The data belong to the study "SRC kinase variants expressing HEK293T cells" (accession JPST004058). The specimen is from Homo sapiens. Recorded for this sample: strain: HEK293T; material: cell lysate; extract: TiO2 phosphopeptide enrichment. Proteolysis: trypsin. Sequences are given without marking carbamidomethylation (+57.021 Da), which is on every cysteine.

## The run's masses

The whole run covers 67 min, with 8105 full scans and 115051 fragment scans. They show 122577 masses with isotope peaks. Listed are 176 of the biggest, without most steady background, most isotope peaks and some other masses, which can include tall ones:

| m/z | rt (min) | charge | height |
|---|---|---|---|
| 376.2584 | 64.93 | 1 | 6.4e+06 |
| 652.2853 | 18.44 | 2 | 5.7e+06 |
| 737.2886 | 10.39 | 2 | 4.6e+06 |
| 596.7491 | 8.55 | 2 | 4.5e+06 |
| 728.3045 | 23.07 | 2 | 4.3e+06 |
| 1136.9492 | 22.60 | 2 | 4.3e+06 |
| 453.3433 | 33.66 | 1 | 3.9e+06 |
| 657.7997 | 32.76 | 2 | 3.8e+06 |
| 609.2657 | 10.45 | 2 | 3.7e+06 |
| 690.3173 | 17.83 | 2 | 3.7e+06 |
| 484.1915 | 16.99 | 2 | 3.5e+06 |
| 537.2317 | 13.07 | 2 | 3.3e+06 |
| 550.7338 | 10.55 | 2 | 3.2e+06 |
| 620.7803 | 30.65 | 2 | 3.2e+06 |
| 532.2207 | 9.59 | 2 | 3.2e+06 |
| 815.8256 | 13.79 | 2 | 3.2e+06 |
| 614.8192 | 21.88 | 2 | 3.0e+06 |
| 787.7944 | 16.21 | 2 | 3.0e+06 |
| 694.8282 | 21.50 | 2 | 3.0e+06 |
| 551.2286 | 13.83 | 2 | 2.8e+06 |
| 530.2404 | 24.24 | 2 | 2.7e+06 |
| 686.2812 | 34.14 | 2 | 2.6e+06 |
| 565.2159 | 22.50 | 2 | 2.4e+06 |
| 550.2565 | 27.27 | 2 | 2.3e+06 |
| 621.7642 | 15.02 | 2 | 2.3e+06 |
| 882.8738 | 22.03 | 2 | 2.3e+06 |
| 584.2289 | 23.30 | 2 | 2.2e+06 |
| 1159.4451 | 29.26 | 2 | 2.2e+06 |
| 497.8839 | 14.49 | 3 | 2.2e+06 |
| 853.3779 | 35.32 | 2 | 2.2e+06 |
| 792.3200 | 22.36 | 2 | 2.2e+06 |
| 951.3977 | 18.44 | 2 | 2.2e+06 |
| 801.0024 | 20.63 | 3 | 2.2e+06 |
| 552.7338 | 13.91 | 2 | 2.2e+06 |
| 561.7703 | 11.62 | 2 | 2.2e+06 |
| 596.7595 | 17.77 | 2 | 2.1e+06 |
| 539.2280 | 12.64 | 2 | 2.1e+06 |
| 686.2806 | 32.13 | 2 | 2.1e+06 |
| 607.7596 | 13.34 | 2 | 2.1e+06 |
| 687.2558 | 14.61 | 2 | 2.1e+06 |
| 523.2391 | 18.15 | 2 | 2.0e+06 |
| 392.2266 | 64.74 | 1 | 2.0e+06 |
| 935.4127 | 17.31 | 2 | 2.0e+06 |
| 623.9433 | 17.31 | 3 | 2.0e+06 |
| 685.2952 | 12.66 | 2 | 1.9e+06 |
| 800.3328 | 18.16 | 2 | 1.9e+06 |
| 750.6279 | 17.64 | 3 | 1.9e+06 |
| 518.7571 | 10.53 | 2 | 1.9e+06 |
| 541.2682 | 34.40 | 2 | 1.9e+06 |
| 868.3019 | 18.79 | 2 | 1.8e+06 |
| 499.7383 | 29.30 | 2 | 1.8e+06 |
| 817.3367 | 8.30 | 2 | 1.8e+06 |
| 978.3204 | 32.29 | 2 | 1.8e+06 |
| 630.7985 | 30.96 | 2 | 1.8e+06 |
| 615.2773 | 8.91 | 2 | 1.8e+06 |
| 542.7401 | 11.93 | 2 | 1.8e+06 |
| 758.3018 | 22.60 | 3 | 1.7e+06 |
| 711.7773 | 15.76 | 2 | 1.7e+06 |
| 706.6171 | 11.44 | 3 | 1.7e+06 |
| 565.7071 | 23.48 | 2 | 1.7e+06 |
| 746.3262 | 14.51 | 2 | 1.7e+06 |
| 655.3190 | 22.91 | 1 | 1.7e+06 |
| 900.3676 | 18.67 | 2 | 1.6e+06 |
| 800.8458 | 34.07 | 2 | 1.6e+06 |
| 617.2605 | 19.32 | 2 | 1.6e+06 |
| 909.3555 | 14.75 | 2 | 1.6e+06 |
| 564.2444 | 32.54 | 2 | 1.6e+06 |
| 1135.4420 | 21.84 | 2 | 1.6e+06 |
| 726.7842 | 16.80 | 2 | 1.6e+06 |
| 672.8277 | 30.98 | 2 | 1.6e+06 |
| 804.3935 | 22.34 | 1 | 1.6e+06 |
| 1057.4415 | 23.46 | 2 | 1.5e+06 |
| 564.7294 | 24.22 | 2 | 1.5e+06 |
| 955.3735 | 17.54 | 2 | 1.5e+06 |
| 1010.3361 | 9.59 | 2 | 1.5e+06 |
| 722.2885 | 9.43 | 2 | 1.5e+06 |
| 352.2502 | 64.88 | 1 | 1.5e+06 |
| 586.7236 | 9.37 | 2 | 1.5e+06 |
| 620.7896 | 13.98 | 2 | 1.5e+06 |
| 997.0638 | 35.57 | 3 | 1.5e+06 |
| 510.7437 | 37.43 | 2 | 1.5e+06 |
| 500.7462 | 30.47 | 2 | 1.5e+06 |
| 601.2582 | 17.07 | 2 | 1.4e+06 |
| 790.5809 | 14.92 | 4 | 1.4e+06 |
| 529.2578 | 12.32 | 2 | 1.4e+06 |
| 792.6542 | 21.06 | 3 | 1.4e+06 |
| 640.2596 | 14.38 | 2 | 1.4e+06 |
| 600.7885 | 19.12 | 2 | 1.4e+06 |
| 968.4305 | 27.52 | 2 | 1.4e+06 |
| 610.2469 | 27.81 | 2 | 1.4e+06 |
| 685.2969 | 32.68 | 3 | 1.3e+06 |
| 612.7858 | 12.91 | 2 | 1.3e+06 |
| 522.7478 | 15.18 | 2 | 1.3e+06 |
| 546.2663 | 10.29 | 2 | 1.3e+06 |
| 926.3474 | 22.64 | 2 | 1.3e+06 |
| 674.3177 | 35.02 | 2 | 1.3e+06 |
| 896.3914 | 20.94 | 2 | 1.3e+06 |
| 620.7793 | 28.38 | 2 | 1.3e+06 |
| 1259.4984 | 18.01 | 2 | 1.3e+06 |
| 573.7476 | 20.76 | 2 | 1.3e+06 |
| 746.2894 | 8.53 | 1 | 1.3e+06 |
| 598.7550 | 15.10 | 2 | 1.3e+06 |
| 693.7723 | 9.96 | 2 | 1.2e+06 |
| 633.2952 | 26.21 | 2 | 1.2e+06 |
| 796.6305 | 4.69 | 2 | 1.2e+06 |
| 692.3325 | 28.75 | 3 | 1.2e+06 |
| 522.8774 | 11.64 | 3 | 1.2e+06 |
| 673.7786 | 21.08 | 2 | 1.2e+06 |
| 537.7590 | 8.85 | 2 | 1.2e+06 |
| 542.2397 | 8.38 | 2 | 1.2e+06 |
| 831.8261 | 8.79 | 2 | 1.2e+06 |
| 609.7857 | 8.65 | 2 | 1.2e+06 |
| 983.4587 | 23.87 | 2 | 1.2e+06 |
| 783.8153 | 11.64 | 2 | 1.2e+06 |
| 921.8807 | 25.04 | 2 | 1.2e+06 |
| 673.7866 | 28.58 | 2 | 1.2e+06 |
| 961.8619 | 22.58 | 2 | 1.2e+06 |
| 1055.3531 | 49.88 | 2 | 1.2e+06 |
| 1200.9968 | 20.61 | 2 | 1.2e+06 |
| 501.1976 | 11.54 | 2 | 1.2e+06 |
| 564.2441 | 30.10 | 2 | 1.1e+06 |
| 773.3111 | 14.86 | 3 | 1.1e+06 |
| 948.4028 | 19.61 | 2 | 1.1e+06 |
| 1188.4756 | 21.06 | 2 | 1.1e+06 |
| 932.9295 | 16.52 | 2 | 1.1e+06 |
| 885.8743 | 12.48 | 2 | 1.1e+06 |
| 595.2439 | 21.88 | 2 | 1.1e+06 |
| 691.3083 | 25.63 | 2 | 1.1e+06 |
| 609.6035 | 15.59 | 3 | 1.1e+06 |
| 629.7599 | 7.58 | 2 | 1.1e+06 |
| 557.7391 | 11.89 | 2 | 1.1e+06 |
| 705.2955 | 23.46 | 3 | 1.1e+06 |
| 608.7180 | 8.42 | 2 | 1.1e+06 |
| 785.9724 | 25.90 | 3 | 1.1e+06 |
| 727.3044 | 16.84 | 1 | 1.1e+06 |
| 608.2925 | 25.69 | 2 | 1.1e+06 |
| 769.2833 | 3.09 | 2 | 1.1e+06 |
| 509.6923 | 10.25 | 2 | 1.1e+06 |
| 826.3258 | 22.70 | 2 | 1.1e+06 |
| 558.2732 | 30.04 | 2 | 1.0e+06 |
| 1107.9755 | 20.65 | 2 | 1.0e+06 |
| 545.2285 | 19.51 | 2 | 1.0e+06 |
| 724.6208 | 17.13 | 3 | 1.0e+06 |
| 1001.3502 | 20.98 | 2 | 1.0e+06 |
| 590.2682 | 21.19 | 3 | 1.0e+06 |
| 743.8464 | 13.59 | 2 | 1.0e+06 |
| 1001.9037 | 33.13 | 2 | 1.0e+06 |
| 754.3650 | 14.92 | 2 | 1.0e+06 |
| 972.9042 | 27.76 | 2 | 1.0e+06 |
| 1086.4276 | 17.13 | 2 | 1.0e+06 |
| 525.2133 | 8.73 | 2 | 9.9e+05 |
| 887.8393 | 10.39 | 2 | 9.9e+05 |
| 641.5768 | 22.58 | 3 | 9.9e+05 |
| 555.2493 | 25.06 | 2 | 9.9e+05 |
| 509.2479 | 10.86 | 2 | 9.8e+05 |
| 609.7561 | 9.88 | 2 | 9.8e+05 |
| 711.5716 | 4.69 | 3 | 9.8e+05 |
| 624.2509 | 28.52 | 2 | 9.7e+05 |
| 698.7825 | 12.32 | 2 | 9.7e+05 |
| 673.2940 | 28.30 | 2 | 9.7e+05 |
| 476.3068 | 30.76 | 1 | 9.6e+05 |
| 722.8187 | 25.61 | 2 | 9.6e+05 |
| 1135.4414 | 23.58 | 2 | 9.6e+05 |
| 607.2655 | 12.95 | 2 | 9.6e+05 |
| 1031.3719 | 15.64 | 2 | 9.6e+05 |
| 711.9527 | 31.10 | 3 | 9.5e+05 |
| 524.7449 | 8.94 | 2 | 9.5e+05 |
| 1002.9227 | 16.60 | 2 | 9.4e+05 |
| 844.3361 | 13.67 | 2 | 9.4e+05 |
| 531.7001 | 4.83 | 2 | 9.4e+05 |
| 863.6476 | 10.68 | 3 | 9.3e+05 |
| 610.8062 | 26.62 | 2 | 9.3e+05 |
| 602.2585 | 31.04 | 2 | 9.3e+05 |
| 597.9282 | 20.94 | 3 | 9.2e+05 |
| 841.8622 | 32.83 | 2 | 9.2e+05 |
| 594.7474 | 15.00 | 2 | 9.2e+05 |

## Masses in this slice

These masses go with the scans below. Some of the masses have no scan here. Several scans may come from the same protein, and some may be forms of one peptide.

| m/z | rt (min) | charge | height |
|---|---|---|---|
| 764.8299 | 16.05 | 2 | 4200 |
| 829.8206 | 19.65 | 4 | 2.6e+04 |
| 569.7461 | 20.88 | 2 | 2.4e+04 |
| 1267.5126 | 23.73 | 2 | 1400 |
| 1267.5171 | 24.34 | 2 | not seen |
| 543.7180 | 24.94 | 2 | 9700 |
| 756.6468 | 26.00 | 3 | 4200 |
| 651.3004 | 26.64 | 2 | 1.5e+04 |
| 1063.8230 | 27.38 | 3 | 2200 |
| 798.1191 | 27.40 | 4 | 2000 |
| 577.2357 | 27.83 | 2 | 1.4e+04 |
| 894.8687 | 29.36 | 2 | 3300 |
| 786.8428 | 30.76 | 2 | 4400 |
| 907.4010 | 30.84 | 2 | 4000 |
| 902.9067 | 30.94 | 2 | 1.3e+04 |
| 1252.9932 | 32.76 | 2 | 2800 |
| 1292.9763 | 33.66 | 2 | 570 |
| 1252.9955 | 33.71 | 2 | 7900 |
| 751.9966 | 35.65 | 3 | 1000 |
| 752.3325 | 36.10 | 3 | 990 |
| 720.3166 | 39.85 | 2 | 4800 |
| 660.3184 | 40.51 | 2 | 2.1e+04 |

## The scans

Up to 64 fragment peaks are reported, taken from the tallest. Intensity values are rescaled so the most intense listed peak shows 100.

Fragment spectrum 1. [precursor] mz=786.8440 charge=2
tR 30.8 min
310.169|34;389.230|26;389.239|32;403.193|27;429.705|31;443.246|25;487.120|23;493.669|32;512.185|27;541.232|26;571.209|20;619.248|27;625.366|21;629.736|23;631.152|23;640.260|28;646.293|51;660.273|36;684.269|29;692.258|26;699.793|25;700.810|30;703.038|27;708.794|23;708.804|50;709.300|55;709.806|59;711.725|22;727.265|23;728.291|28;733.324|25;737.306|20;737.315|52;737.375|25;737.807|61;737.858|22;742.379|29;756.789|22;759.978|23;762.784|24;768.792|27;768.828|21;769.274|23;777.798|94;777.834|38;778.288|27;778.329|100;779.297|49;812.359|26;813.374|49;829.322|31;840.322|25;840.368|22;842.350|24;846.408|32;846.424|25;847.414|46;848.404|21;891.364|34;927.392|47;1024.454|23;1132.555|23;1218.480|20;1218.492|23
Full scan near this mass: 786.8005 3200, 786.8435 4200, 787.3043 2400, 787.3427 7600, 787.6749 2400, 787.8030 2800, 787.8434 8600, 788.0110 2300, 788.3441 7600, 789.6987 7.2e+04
Matches:
1) VGPTEY[+79.9663]LSPDMQR, probable, 95%
Ion assignments: 646.293 y5, 660.273 y10(2+), 699.793 y11-18(2+), 708.794 y11(2+), 727.265 b6, 728.291 y12-18(2+), 733.324 y6, 737.306 y12(2+), 737.858 parent-98(2+), 777.834 parent-18(2+), 778.329 parent-17(2+), 812.359 a7, 840.368 b7, 846.408 y7, 927.392 b8, 1024.454 b9, 1218.492 y9

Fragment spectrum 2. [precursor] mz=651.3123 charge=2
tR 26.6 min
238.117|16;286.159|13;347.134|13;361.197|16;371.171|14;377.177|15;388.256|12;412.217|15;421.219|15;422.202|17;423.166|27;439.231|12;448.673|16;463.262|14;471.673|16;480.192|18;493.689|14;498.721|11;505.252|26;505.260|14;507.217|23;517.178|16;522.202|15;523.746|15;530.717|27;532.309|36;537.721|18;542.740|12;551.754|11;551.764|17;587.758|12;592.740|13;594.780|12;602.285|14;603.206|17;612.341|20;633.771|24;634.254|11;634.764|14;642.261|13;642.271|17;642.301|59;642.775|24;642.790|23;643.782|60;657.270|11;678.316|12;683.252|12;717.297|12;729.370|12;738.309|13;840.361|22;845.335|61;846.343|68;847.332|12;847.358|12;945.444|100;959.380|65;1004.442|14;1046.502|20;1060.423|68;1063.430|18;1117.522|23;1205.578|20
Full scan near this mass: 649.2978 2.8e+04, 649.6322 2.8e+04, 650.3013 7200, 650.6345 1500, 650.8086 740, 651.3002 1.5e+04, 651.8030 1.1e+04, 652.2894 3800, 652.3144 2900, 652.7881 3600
Matches:
1) PSATGY[+79.9663]LGSVAAK, likely, 65%
2) something else, unlikely, 35%
Ion assignments: 238.117 b3-18, 388.256 y4, 523.746 y10(2+), 532.309 y6, 642.301 parent-18(2+), 642.790 parent-17(2+), 945.444 y9, 1046.502 y10, 1117.522 y11

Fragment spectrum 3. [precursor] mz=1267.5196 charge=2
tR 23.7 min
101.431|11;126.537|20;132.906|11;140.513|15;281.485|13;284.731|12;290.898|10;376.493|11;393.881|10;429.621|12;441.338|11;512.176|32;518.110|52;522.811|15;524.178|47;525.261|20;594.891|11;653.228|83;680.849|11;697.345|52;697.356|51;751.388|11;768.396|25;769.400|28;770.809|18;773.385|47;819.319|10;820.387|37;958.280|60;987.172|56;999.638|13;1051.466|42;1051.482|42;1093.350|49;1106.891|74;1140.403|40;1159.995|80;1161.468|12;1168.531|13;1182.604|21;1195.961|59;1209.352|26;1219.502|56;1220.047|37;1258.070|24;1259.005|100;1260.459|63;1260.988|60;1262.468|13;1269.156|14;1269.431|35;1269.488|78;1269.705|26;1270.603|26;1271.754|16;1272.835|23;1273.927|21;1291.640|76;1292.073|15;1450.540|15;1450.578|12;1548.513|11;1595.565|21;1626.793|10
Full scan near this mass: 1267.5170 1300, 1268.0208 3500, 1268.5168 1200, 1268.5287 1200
Matches:
1) QSYCNY[+79.9663]NTGGQLEGNAATSYQK, likely, 75%
2) QSY[+79.9663]CNYNTGGQLEGNAATSYQK, unlikely, 15%
Positional isomers that this scan does not fully resolve.
Ion assignments under the best match: 518.110 internal-CNY[+79.9663], 525.261 y4, 653.228 b5, 697.356 y6, 768.396 y7, 1051.466 y10-17, 1093.350 b8-18, 1159.995 y20(2+), 1259.005 parent-17(2+), 1291.640 y12-18, 1595.565 b13

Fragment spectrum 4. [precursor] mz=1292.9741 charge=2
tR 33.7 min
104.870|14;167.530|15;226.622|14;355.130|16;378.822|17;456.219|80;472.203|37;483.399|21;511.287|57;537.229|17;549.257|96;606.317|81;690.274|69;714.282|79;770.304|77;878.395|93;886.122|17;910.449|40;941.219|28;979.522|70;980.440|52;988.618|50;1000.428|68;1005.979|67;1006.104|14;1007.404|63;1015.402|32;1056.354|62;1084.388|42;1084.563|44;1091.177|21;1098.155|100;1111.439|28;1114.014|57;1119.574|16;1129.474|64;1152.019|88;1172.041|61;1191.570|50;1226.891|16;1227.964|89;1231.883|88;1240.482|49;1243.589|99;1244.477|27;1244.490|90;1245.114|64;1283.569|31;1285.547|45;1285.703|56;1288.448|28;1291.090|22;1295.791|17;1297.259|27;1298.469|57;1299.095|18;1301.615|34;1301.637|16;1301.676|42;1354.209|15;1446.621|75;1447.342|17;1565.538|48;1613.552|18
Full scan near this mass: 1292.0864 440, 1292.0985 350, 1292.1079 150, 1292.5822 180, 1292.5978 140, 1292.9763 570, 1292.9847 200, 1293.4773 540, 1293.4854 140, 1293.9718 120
Matches:
1) TVIEY[+79.9663]Y[+79.9663]SASNGEPDEDAYDMR, unlikely, 15%
2) TVIEYY[+79.9663]SAS[+79.9663]NGEPDEDAYDMR, unlikely, 10%
3) TVIEYY[+79.9663]S[+79.9663]ASNGEPDEDAYDMR, unlikely, 10%
4) T[+79.9663]VIEY[+79.9663]YSASNGEPDEDAYDMR, unlikely, 10%
5) something else, possible, 55%
Positional isomers that this scan does not fully resolve.
Ion assignments under the best match: 770.304 y6, 1111.439 y9, 1240.482 y10, 1288.448 b10

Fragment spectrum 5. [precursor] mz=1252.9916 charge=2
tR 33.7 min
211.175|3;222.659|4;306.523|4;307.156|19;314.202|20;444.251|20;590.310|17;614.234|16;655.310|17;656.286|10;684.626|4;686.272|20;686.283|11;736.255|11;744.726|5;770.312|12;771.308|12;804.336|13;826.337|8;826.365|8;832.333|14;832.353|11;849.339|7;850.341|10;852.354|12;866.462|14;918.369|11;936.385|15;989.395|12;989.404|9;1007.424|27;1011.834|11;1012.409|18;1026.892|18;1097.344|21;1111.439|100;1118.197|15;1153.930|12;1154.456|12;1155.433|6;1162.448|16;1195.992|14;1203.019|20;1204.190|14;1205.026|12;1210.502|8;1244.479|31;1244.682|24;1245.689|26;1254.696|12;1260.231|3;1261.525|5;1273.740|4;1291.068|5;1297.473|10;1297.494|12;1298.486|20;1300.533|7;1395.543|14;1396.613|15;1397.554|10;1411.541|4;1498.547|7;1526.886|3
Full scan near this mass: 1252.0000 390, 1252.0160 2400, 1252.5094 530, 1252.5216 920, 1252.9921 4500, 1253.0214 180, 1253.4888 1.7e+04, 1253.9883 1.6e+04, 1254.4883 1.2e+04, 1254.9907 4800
Matches:
1) TVIEY[+79.9663]YSASNGEPDEDAYDMR, likely, 80%
2) TVIEYY[+79.9663]SASNGEPDEDAYDMR, unlikely, 5%
Positional isomers that this scan does not fully resolve.
Ion assignments under the best match: 314.202 b3, 686.283 b5, 770.312 y6, 849.339 b6, 918.369 b7-18, 936.385 b7, 989.404 b8-18, 1007.424 b8, 1111.439 y9, 1244.479 parent-17(2+), 1297.494 y11, 1411.541 y12, 1498.547 y13

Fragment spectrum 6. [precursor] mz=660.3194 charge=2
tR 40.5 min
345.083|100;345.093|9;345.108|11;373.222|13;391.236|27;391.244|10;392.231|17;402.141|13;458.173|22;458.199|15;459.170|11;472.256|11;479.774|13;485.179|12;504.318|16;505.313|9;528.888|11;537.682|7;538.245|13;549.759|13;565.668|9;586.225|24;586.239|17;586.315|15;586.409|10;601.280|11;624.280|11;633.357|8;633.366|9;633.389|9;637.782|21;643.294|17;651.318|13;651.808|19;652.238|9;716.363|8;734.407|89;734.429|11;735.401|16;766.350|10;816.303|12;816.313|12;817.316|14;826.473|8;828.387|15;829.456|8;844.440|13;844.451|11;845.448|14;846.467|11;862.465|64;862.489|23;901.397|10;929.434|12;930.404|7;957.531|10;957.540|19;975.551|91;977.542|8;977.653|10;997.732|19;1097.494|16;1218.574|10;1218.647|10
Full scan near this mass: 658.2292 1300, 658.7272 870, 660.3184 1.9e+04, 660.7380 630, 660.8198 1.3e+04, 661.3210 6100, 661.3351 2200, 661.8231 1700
Matches:
1) TY[+79.9663]IQTELPFK, confident, 99%
Ion assignments: 345.083 b2, 373.222 y3-18, 391.236 y3, 458.173 b3, 485.179 internal-Y[+79.9663]IQ, 504.318 y4, 586.225 b4, 601.280 y9-17(2+), 633.357 y5, 651.318 parent-18(2+), 651.808 parent-17(2+), 734.407 y6, 816.313 b6, 844.451 y7-18, 845.448 y7-17, 862.465 y7, 957.540 y8-18, 975.551 y8, 1218.574 y9

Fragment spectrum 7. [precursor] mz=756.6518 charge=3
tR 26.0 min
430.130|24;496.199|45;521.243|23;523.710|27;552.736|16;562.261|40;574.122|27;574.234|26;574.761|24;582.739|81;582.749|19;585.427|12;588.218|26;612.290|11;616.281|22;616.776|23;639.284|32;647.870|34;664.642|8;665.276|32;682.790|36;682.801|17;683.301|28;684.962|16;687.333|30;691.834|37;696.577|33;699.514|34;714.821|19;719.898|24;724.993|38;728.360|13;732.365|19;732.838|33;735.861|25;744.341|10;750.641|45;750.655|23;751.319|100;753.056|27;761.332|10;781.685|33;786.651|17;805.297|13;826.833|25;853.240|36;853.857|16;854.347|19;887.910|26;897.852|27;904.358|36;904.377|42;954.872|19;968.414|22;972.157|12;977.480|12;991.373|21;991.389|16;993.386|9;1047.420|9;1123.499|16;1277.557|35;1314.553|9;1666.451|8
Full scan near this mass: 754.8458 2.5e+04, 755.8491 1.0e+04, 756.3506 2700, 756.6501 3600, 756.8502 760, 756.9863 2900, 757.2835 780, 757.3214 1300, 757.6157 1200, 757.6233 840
Matches:
1) ESHGKPGEY[+79.9663]VLSVY[+79.9663]SDGQR, probable, 90%
Ion assignments: 496.199 y8(2+), 521.243 b5-18, 552.736 y9(2+), 562.261 y5, 574.234 b10-17(2+), 582.739 b10(2+), 639.284 b11(2+), 682.801 b12(2+), 683.301 b12(2+) 13C, 750.641 parent-18(3+), 805.297 y6, 853.857 b14(2+), 904.358 y7, 954.872 b16(2+), 991.389 y8, 1047.420 b18(2+), 1277.557 b11

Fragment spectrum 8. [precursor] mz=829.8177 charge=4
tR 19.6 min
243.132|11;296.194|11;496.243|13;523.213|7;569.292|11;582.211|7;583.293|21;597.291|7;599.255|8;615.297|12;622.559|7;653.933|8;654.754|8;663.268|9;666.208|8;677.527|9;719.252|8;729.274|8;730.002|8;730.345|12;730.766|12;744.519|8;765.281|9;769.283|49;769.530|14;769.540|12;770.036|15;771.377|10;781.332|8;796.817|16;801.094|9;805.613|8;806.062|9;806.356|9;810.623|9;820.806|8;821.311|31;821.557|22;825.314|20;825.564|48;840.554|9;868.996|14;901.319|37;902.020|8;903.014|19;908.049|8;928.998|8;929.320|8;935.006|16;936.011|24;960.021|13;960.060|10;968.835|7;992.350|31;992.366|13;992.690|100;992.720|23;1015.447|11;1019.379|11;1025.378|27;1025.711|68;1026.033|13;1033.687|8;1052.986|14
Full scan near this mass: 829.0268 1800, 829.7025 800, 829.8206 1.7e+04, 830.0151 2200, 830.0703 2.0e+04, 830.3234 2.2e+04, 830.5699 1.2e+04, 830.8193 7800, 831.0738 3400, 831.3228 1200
Matches:
1) ELVGDTGSQEGDHEPS[+79.9663]GS[+79.9663]ETEEDTSSSPHR, unlikely, 20%
2) ELVGDTGS[+79.9663]QEGDHEPS[+79.9663]GSETEEDTSSSPHR, unlikely, 20%
3) ELVGDTGS[+79.9663]QEGDHEPSGS[+79.9663]ETEEDTSSSPHR, unlikely, 15%
4) ELVGDTGSQEGDHEPS[+79.9663]GSET[+79.9663]EEDTSSSPHR, unlikely, 10%
5) something else, unlikely, 35%
Positional isomers that this scan does not fully resolve.
Ion assignments under the best match: 243.132 b2, 496.243 b5-18, 583.293 y5, 597.291 b6-18, 615.297 b6, 744.519 y27(4+), 769.283 y28(4+), 769.530 y28(4+) 13C, 769.540 y28(4+) 13C, 771.377 y7, 810.623 y21(3+), 825.314 parent-18(4+), 825.564 parent-17(4+), 901.319 y24(3+), 935.006 y25(3+), 992.350 y27(3+), 992.690 y27(3+) 13C, 1015.447 y9, 1025.378 y28(3+), 1025.711 y28(3+) 13C

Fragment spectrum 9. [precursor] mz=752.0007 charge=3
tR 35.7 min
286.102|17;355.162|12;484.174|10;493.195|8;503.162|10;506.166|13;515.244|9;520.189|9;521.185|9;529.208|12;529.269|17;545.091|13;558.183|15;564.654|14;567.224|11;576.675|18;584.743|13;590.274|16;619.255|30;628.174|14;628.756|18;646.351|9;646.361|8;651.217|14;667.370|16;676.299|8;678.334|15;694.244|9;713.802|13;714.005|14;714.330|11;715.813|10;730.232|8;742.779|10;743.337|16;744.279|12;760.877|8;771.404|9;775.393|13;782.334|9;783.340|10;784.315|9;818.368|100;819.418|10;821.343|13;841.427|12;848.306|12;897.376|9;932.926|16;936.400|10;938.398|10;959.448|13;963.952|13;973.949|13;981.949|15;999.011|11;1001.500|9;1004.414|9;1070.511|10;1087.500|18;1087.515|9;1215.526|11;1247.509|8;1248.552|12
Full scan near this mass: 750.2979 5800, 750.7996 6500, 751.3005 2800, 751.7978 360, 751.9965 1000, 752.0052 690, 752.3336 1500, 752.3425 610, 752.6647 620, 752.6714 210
Matches:
1) CMVEVPQELETS[+79.9663]TGHSLEK, likely, 70%
2) CMVEVPQELETSTGHS[+79.9663]LEK, unlikely, 10%
3) CMVEVPQELETST[+79.9663]GHSLEK, unlikely, 5%
4) something else, unlikely, 15%
Positional isomers that this scan does not fully resolve.
Ion assignments under the best match: 355.162 internal-PQE, 520.189 b4, 584.743 y10(2+), 619.255 b5, 771.404 y7, 818.368 y14(2+), 938.398 y8, 981.949 y17(2+), 1070.511 y10-98, 1215.526 b10

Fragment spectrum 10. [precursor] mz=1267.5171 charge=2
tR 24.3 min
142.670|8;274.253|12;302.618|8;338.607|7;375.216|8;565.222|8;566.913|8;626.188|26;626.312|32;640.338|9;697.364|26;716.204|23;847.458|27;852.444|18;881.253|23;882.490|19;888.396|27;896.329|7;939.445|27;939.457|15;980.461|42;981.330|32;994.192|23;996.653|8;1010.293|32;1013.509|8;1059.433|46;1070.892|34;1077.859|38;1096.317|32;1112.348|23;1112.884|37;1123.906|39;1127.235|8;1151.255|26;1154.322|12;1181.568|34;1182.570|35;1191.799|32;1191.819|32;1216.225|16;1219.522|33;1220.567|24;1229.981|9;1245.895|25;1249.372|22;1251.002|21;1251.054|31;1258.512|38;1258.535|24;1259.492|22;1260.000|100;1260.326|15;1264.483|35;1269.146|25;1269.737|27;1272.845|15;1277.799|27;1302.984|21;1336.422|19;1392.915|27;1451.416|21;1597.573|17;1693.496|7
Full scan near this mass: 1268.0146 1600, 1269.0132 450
Matches:
1) QSYCNY[+79.9663]NTGGQLEGNAATSYQK, possible, 45%
2) QSY[+79.9663]CNYNTGGQLEGNAATSYQK, unlikely, 15%
3) something else, possible, 40%
Positional isomers that this scan does not fully resolve.
Ion assignments under the best match: 626.312 y5, 697.364 y6, 939.457 y9, 1010.293 b7, 1181.568 y11, 1182.570 y11 13C, 1258.512 parent-18(2+), 1336.422 b11-17

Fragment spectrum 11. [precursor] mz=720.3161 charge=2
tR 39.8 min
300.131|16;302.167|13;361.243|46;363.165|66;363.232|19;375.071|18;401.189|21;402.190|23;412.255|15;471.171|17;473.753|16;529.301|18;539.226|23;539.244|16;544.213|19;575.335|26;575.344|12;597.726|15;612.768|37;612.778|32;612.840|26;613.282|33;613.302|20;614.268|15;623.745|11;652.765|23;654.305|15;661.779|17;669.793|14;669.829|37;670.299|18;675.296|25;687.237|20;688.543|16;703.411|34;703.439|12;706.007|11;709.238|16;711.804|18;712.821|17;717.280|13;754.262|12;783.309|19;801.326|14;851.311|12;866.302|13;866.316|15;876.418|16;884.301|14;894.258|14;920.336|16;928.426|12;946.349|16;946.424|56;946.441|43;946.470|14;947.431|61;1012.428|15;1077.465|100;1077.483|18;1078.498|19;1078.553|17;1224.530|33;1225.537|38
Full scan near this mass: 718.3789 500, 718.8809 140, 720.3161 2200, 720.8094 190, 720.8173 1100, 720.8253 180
Matches:
1) TNFMY[+79.9663]QVDTLK, confident, 99%
Ion assignments: 361.243 y3, 363.165 b3, 539.244 y8(2+), 575.344 y5, 612.768 y9(2+), 669.793 y10(2+), 670.299 y10(2+) 13C, 711.804 parent-17(2+), 928.426 y7-18, 946.349 b7-18, 946.424 y7, 947.431 y7 13C, 1077.465 y8, 1224.530 y9, 1225.537 y9 13C

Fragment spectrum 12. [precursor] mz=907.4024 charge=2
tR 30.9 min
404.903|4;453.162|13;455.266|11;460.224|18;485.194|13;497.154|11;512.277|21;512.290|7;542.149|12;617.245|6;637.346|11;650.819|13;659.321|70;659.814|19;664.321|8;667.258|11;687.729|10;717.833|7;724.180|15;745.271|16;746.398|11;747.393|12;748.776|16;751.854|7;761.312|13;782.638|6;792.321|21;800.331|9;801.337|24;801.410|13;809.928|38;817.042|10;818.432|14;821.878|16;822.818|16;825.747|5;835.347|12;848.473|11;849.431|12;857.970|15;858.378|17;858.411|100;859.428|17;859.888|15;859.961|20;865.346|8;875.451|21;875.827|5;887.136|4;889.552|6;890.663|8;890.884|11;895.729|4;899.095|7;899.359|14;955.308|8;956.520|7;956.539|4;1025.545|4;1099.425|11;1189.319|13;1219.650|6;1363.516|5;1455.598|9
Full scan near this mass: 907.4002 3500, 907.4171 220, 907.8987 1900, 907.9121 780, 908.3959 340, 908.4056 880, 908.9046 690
Matches:
1) TLS[+79.9663]DPPS[+79.9663]PLPHGPPNK, likely, 70%
2) T[+79.9663]LSDPPS[+79.9663]PLPHGPPNK, unlikely, 25%
Positional isomers that this scan does not fully resolve.
Ion assignments under the best match: 455.266 y4, 512.277 y5, 650.819 y12-17(2+), 659.321 y12(2+), 746.398 y7, 800.331 y14(2+), 858.411 parent-98(2+), 955.308 b8, 956.539 y9, 1025.545 y10-98, 1219.650 y12-98

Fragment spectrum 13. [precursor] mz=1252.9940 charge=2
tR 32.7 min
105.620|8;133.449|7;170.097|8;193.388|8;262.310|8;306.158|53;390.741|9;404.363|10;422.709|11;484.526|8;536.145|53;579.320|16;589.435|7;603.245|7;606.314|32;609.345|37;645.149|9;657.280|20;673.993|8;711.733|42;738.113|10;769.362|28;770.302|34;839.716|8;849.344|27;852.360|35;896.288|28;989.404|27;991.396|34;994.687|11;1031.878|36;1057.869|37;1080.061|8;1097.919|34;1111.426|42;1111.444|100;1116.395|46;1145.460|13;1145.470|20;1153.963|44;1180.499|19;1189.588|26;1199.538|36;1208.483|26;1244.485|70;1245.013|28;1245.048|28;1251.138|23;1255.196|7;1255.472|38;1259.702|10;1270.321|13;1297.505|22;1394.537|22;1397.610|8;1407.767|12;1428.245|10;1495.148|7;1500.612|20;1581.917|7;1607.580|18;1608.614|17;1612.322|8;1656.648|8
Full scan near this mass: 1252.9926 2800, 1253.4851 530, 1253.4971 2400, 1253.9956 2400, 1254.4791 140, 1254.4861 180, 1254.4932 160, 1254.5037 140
Matches:
1) TVIEYY[+79.9663]SASNGEPDEDAYDMR, probable, 90%
Ion assignments: 306.158 y2, 536.145 internal-EYY[+79.9663], 606.314 b5, 770.302 y6, 849.344 b6, 989.404 b8-18, 1031.878 y17(2+), 1111.444 y9, 1180.499 a10, 1208.483 b10, 1244.485 parent-17(2+), 1297.505 y11, 1394.537 b12, 1656.648 y15

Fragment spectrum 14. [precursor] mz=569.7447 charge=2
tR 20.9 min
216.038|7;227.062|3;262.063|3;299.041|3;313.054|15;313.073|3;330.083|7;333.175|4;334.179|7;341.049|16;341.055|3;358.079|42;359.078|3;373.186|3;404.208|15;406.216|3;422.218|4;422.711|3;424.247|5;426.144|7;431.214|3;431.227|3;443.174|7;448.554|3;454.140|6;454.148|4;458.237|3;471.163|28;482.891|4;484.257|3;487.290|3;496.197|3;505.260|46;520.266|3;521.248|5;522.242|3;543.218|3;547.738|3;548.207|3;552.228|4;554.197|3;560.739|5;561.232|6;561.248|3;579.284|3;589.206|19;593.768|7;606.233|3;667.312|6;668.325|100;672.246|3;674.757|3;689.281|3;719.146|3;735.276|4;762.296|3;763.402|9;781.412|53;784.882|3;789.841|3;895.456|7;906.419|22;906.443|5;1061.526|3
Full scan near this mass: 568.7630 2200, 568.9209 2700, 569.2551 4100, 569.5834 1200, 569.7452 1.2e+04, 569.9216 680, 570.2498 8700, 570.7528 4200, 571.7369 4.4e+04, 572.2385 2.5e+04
Matches:
1) Y[+79.9663]NLYTAEGK, confident, 99%
Ion assignments: 216.038 a1, 330.083 a2, 333.175 y3, 341.055 b2-17, 358.079 b2, 404.208 y4, 443.174 a3, 454.140 b3-17, 471.163 b3, 505.260 y5, 560.739 parent-18(2+), 561.232 parent-17(2+), 668.325 y6, 735.276 b5, 763.402 y7-18, 781.412 y7, 895.456 y8

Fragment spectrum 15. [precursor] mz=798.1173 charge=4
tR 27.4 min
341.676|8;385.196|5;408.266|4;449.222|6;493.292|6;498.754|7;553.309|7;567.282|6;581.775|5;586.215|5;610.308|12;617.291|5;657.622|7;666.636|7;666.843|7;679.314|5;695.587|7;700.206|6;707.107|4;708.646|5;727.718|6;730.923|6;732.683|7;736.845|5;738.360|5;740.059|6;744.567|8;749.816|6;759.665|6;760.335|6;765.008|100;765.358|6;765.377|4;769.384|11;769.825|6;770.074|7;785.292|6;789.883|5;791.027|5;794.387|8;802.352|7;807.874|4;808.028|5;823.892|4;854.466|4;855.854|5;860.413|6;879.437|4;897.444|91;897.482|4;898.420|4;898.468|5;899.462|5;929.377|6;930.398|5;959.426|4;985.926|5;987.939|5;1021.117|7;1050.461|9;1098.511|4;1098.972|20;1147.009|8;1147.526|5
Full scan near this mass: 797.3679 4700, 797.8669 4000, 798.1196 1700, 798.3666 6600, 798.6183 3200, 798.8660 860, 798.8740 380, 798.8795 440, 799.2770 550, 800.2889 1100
Matches:
1) IRGPEESQPPQLY[+79.9663]AADEEEAPGTRDPTR, probable, 90%
Ion assignments: 341.676 b6(2+), 385.196 b7(2+), 449.222 b8(2+), 553.309 b5, 610.308 b11(2+), 657.622 y17(3+), 666.843 b12(2+), 679.314 y12(2+), 736.845 y13(2+), 765.008 y20(3+), 769.384 b7, 807.874 y15(2+), 823.892 b14(2+), 879.437 b8-18, 897.444 b8, 899.462 y8, 929.377 y16(2+), 985.926 y17(2+), 1147.009 y20(2+)

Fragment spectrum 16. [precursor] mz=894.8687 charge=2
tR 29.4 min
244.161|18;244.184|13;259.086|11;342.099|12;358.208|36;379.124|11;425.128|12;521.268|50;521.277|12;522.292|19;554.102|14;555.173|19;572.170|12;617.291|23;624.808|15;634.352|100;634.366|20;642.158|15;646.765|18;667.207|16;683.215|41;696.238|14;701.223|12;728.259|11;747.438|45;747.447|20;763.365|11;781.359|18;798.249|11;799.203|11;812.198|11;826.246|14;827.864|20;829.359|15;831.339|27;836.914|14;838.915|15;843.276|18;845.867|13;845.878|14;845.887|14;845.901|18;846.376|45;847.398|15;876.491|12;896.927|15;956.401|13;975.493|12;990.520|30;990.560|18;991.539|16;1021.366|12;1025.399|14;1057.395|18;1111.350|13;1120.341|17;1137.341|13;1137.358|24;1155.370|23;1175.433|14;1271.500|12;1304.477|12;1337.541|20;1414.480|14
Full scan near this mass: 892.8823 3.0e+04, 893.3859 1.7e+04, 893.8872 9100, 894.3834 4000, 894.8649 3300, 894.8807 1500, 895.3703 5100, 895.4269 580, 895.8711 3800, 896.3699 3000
Matches: not identified

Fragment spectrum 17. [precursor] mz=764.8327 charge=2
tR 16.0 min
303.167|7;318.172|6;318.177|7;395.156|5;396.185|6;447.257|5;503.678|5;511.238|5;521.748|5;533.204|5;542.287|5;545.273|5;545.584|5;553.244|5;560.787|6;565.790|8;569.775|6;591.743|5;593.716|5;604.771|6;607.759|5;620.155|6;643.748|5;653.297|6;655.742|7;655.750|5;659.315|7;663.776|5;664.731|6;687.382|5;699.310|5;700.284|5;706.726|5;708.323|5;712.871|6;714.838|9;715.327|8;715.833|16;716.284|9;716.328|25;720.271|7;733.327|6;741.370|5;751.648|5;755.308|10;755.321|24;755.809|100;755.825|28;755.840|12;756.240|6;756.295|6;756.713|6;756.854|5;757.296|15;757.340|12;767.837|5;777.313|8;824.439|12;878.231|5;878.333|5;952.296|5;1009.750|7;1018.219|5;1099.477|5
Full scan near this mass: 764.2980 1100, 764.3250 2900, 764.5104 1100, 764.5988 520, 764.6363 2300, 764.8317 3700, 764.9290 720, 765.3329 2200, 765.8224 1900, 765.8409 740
Matches:
1) QGGY[+79.9663]SMHQLQGNK via the M+1 peak, unlikely, 30%
2) QGGYS[+79.9663]MHQLQGNK via the M+1 peak, unlikely, 5%
3) something else, likely, 65%
Positional isomers that this scan does not fully resolve.
Ion assignments under the best match: 318.177 y3, 521.748 y9(2+), 533.204 b9-17(2+), 542.287 y5-17, 687.382 y6, 700.284 y12(2+), 715.327 parent-98(2+), 715.833 parent-98(2+) 13C, 755.321 parent-18(2+), 755.809 parent-17(2+), 755.825 parent-18(2+) 13C, 824.439 y7, 952.296 b8-17

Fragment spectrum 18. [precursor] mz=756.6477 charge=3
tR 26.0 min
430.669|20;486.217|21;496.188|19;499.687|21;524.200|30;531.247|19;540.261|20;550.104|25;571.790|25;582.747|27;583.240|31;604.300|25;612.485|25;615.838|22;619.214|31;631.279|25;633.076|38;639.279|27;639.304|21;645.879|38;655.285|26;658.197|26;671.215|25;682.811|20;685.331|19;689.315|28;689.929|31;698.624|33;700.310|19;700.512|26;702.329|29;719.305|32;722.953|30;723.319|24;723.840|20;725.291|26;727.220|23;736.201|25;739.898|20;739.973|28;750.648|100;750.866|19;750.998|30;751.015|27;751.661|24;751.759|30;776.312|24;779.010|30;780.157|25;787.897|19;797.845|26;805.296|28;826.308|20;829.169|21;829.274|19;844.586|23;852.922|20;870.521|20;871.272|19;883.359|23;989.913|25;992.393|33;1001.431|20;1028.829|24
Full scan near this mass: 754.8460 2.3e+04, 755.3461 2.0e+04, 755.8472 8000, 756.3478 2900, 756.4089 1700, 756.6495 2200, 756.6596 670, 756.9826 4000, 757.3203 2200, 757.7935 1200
Same precursor as scan 7 and at about the same time. Recurring here: that scan's b10(2+), b11(2+), b12(2+), y6 and y8(2+).
Matches:
1) ESHGKPGEY[+79.9663]VLSVY[+79.9663]SDGQR, possible, 50%
2) something else, possible, 50%
Ion assignments: 496.188 y8(2+), 524.200 b9-18(2+), 582.747 b10(2+), 639.279 b11(2+), 682.811 b12(2+), 723.319 b13-18(2+), 723.840 b13-17(2+), 750.648 parent-18(3+), 805.296 y6

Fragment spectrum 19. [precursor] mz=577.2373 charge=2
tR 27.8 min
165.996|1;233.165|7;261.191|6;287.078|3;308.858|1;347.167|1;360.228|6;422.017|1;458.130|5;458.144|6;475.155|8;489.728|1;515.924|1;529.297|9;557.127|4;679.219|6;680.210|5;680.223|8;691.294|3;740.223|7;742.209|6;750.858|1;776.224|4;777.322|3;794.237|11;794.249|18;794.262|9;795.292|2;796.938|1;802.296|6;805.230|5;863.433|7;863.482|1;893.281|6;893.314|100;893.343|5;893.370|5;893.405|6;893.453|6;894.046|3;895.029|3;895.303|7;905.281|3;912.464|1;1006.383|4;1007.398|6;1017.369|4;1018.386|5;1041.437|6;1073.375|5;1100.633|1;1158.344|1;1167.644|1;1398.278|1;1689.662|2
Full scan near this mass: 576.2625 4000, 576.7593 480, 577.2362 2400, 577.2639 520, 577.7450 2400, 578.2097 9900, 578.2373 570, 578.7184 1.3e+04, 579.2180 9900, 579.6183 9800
Matches:
1) FIVDY[+79.9663]CEK, confident, 98%
Ion assignments: 233.165 a2, 360.228 b3, 458.130 internal-VDY[+79.9663], 679.219 y4, 776.224 y5-18, 794.237 y5, 893.314 y6, 1006.383 y7

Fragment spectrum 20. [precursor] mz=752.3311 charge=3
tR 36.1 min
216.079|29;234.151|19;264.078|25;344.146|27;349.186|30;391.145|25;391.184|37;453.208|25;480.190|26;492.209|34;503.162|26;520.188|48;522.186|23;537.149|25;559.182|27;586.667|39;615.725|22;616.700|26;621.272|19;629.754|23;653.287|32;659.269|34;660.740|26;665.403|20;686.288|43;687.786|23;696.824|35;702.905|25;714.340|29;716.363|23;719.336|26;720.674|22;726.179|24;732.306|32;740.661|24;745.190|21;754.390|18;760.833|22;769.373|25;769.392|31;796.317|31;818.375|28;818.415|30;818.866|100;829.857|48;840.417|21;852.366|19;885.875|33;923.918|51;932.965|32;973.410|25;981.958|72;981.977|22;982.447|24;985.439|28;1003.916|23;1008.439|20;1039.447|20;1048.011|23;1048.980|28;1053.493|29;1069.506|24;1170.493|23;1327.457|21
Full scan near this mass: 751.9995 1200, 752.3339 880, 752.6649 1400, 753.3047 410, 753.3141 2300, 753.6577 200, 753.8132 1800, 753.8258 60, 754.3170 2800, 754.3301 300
Matches:
1) CMVEVPQELETSTGHS[+79.9663]LEK via the M+1 peak, likely, 65%
2) CMVEVPQELETS[+79.9663]TGHSLEK via the M+1 peak, unlikely, 10%
3) CMVEVPQELETST[+79.9663]GHSLEK via the M+1 peak, unlikely, 10%
Positional isomers that this scan does not fully resolve.
Ion assignments under the best match: 391.145 b3, 520.188 b4, 719.336 parent-98(3+), 732.306 y6-18, 760.833 y13-18(2+), 769.373 y14-98(2+), 818.375 y14(2+), 840.417 y8-98, 923.918 y16-17(2+), 932.965 y17-98(2+), 973.410 b8, 981.958 y17(2+), 1039.447 y9

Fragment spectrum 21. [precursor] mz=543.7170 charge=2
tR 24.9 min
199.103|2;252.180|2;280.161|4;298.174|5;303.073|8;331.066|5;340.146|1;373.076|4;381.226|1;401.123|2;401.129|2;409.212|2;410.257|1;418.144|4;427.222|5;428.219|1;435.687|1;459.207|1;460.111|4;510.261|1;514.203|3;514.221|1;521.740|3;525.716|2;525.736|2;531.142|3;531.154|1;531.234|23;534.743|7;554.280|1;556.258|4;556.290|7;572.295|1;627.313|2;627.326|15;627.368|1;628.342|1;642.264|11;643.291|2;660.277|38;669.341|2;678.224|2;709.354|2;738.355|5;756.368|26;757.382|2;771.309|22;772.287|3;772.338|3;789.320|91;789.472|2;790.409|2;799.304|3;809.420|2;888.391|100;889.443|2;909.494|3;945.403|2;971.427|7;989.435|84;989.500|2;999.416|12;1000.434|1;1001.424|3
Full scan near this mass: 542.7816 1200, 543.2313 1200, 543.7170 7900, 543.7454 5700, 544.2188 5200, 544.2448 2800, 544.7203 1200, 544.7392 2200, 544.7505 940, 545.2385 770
Matches:
1) SY[+79.9663]EAFYAR, likely, 80%
2) S[+79.9663]YEAFYAR, unlikely, 15%
Positional isomers that this scan does not fully resolve.
Ion assignments under the best match: 303.073 a2, 331.066 b2, 409.212 y3, 460.111 b3, 531.154 b4, 556.290 y4, 627.326 y5, 678.224 b5, 738.355 y6-18, 756.368 y6, 999.416 y7

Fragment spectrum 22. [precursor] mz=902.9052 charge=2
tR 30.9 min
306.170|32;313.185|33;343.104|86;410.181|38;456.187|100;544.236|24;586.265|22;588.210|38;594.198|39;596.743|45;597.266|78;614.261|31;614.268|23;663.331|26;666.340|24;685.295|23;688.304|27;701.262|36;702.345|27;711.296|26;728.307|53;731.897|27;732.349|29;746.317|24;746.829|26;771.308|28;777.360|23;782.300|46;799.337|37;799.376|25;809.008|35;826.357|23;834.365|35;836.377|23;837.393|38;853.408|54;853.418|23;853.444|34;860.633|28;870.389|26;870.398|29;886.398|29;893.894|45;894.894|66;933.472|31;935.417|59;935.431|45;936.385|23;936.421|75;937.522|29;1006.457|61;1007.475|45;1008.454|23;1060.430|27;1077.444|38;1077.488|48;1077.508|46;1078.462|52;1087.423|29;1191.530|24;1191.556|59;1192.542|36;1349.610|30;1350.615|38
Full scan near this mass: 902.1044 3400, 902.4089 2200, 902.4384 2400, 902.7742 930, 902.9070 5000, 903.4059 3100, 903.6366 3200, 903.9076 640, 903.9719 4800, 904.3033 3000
Matches:
1) VY[+79.9663]ISANAATGDEQVMR, confident, 99%
Ion assignments: 343.104 b2, 456.187 b3, 586.265 a5, 614.261 b5, 728.307 b6, 777.360 y6, 782.300 b7-17, 799.337 b7, 834.365 y7, 870.389 b8, 893.894 parent-18(2+), 935.431 y8, 1006.457 y9, 1077.508 y10, 1191.530 y11, 1349.610 y13, 1350.615 y13 13C

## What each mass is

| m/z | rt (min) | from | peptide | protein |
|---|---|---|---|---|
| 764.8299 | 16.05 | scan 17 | QGGY[+79.9663]SMHQLQGNK via the M+1 peak (only a guess) | ASAP1, if the peptide is right |
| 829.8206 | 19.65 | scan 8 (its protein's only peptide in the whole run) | ELVGDTGSQEGDHEPS[+79.9663]GS[+79.9663]ETEEDTSSSPHR (only a guess) | SMIM13, if the peptide is right (rests on one peptide) |
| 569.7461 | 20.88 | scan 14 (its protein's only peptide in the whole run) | Y[+79.9663]NLYTAEGK | ASCC1 (rests on one peptide) |
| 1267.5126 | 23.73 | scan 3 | QSYCNY[+79.9663]NTGGQLEGNAATSYQK (site uncertain) | KIF1B |
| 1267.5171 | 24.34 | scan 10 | QSYCNY[+79.9663]NTGGQLEGNAATSYQK (only a guess) | KIF1B, if the peptide is right |
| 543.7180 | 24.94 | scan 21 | SY[+79.9663]EAFYAR (site uncertain) | TANC1 |
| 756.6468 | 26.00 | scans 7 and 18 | ESHGKPGEY[+79.9663]VLSVY[+79.9663]SDGQR | FER |
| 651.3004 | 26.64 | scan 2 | PSATGY[+79.9663]LGSVAAK (uncertain) | WIZ, if the peptide is right |
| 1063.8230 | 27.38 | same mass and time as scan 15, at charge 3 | IRGPEESQPPQLY[+79.9663]AADEEEAPGTRDPTR | EXOSC6 |
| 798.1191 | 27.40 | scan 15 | IRGPEESQPPQLY[+79.9663]AADEEEAPGTRDPTR | EXOSC6 |
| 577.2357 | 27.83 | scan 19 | FIVDY[+79.9663]CEK | KIFBP |
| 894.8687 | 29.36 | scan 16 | unlabelled | - |
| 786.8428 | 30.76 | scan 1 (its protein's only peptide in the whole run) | VGPTEY[+79.9663]LSPDMQR | HOMEZ (rests on one peptide) |
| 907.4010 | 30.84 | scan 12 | TLS[+79.9663]DPPS[+79.9663]PLPHGPPNK (site uncertain) | ASAP1 |
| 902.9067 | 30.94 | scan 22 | VY[+79.9663]ISANAATGDEQVMR | TAB2 |
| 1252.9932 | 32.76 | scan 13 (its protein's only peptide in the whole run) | TVIEYY[+79.9663]SASNGEPDEDAYDMR | NAA20 (rests on one peptide) |
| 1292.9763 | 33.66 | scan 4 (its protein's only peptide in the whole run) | TVIEY[+79.9663]Y[+79.9663]SASNGEPDEDAYDMR (only a guess) | NAA20, if the peptide is right (rests on one peptide) |
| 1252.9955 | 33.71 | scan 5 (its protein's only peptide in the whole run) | TVIEY[+79.9663]YSASNGEPDEDAYDMR (site uncertain) | NAA20 (rests on one peptide) |
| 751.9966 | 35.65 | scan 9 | CMVEVPQELETS[+79.9663]TGHSLEK (site uncertain) | LRRFIP1 |
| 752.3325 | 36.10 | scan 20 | CMVEVPQELETSTGHS[+79.9663]LEK via the M+1 peak (site uncertain) | LRRFIP1 |
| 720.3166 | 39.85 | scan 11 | TNFMY[+79.9663]QVDTLK | LRRFIP1 |
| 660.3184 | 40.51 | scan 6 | TY[+79.9663]IQTELPFK | WIZ |

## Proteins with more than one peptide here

- Scans 9, 11 and 20: 2 peptides of Leucine-rich repeat flightless-interacting protein 1 (LRRFIP1, Q32MZ4). These scans cover residues 186-196 and 456-474 of its 808 residues.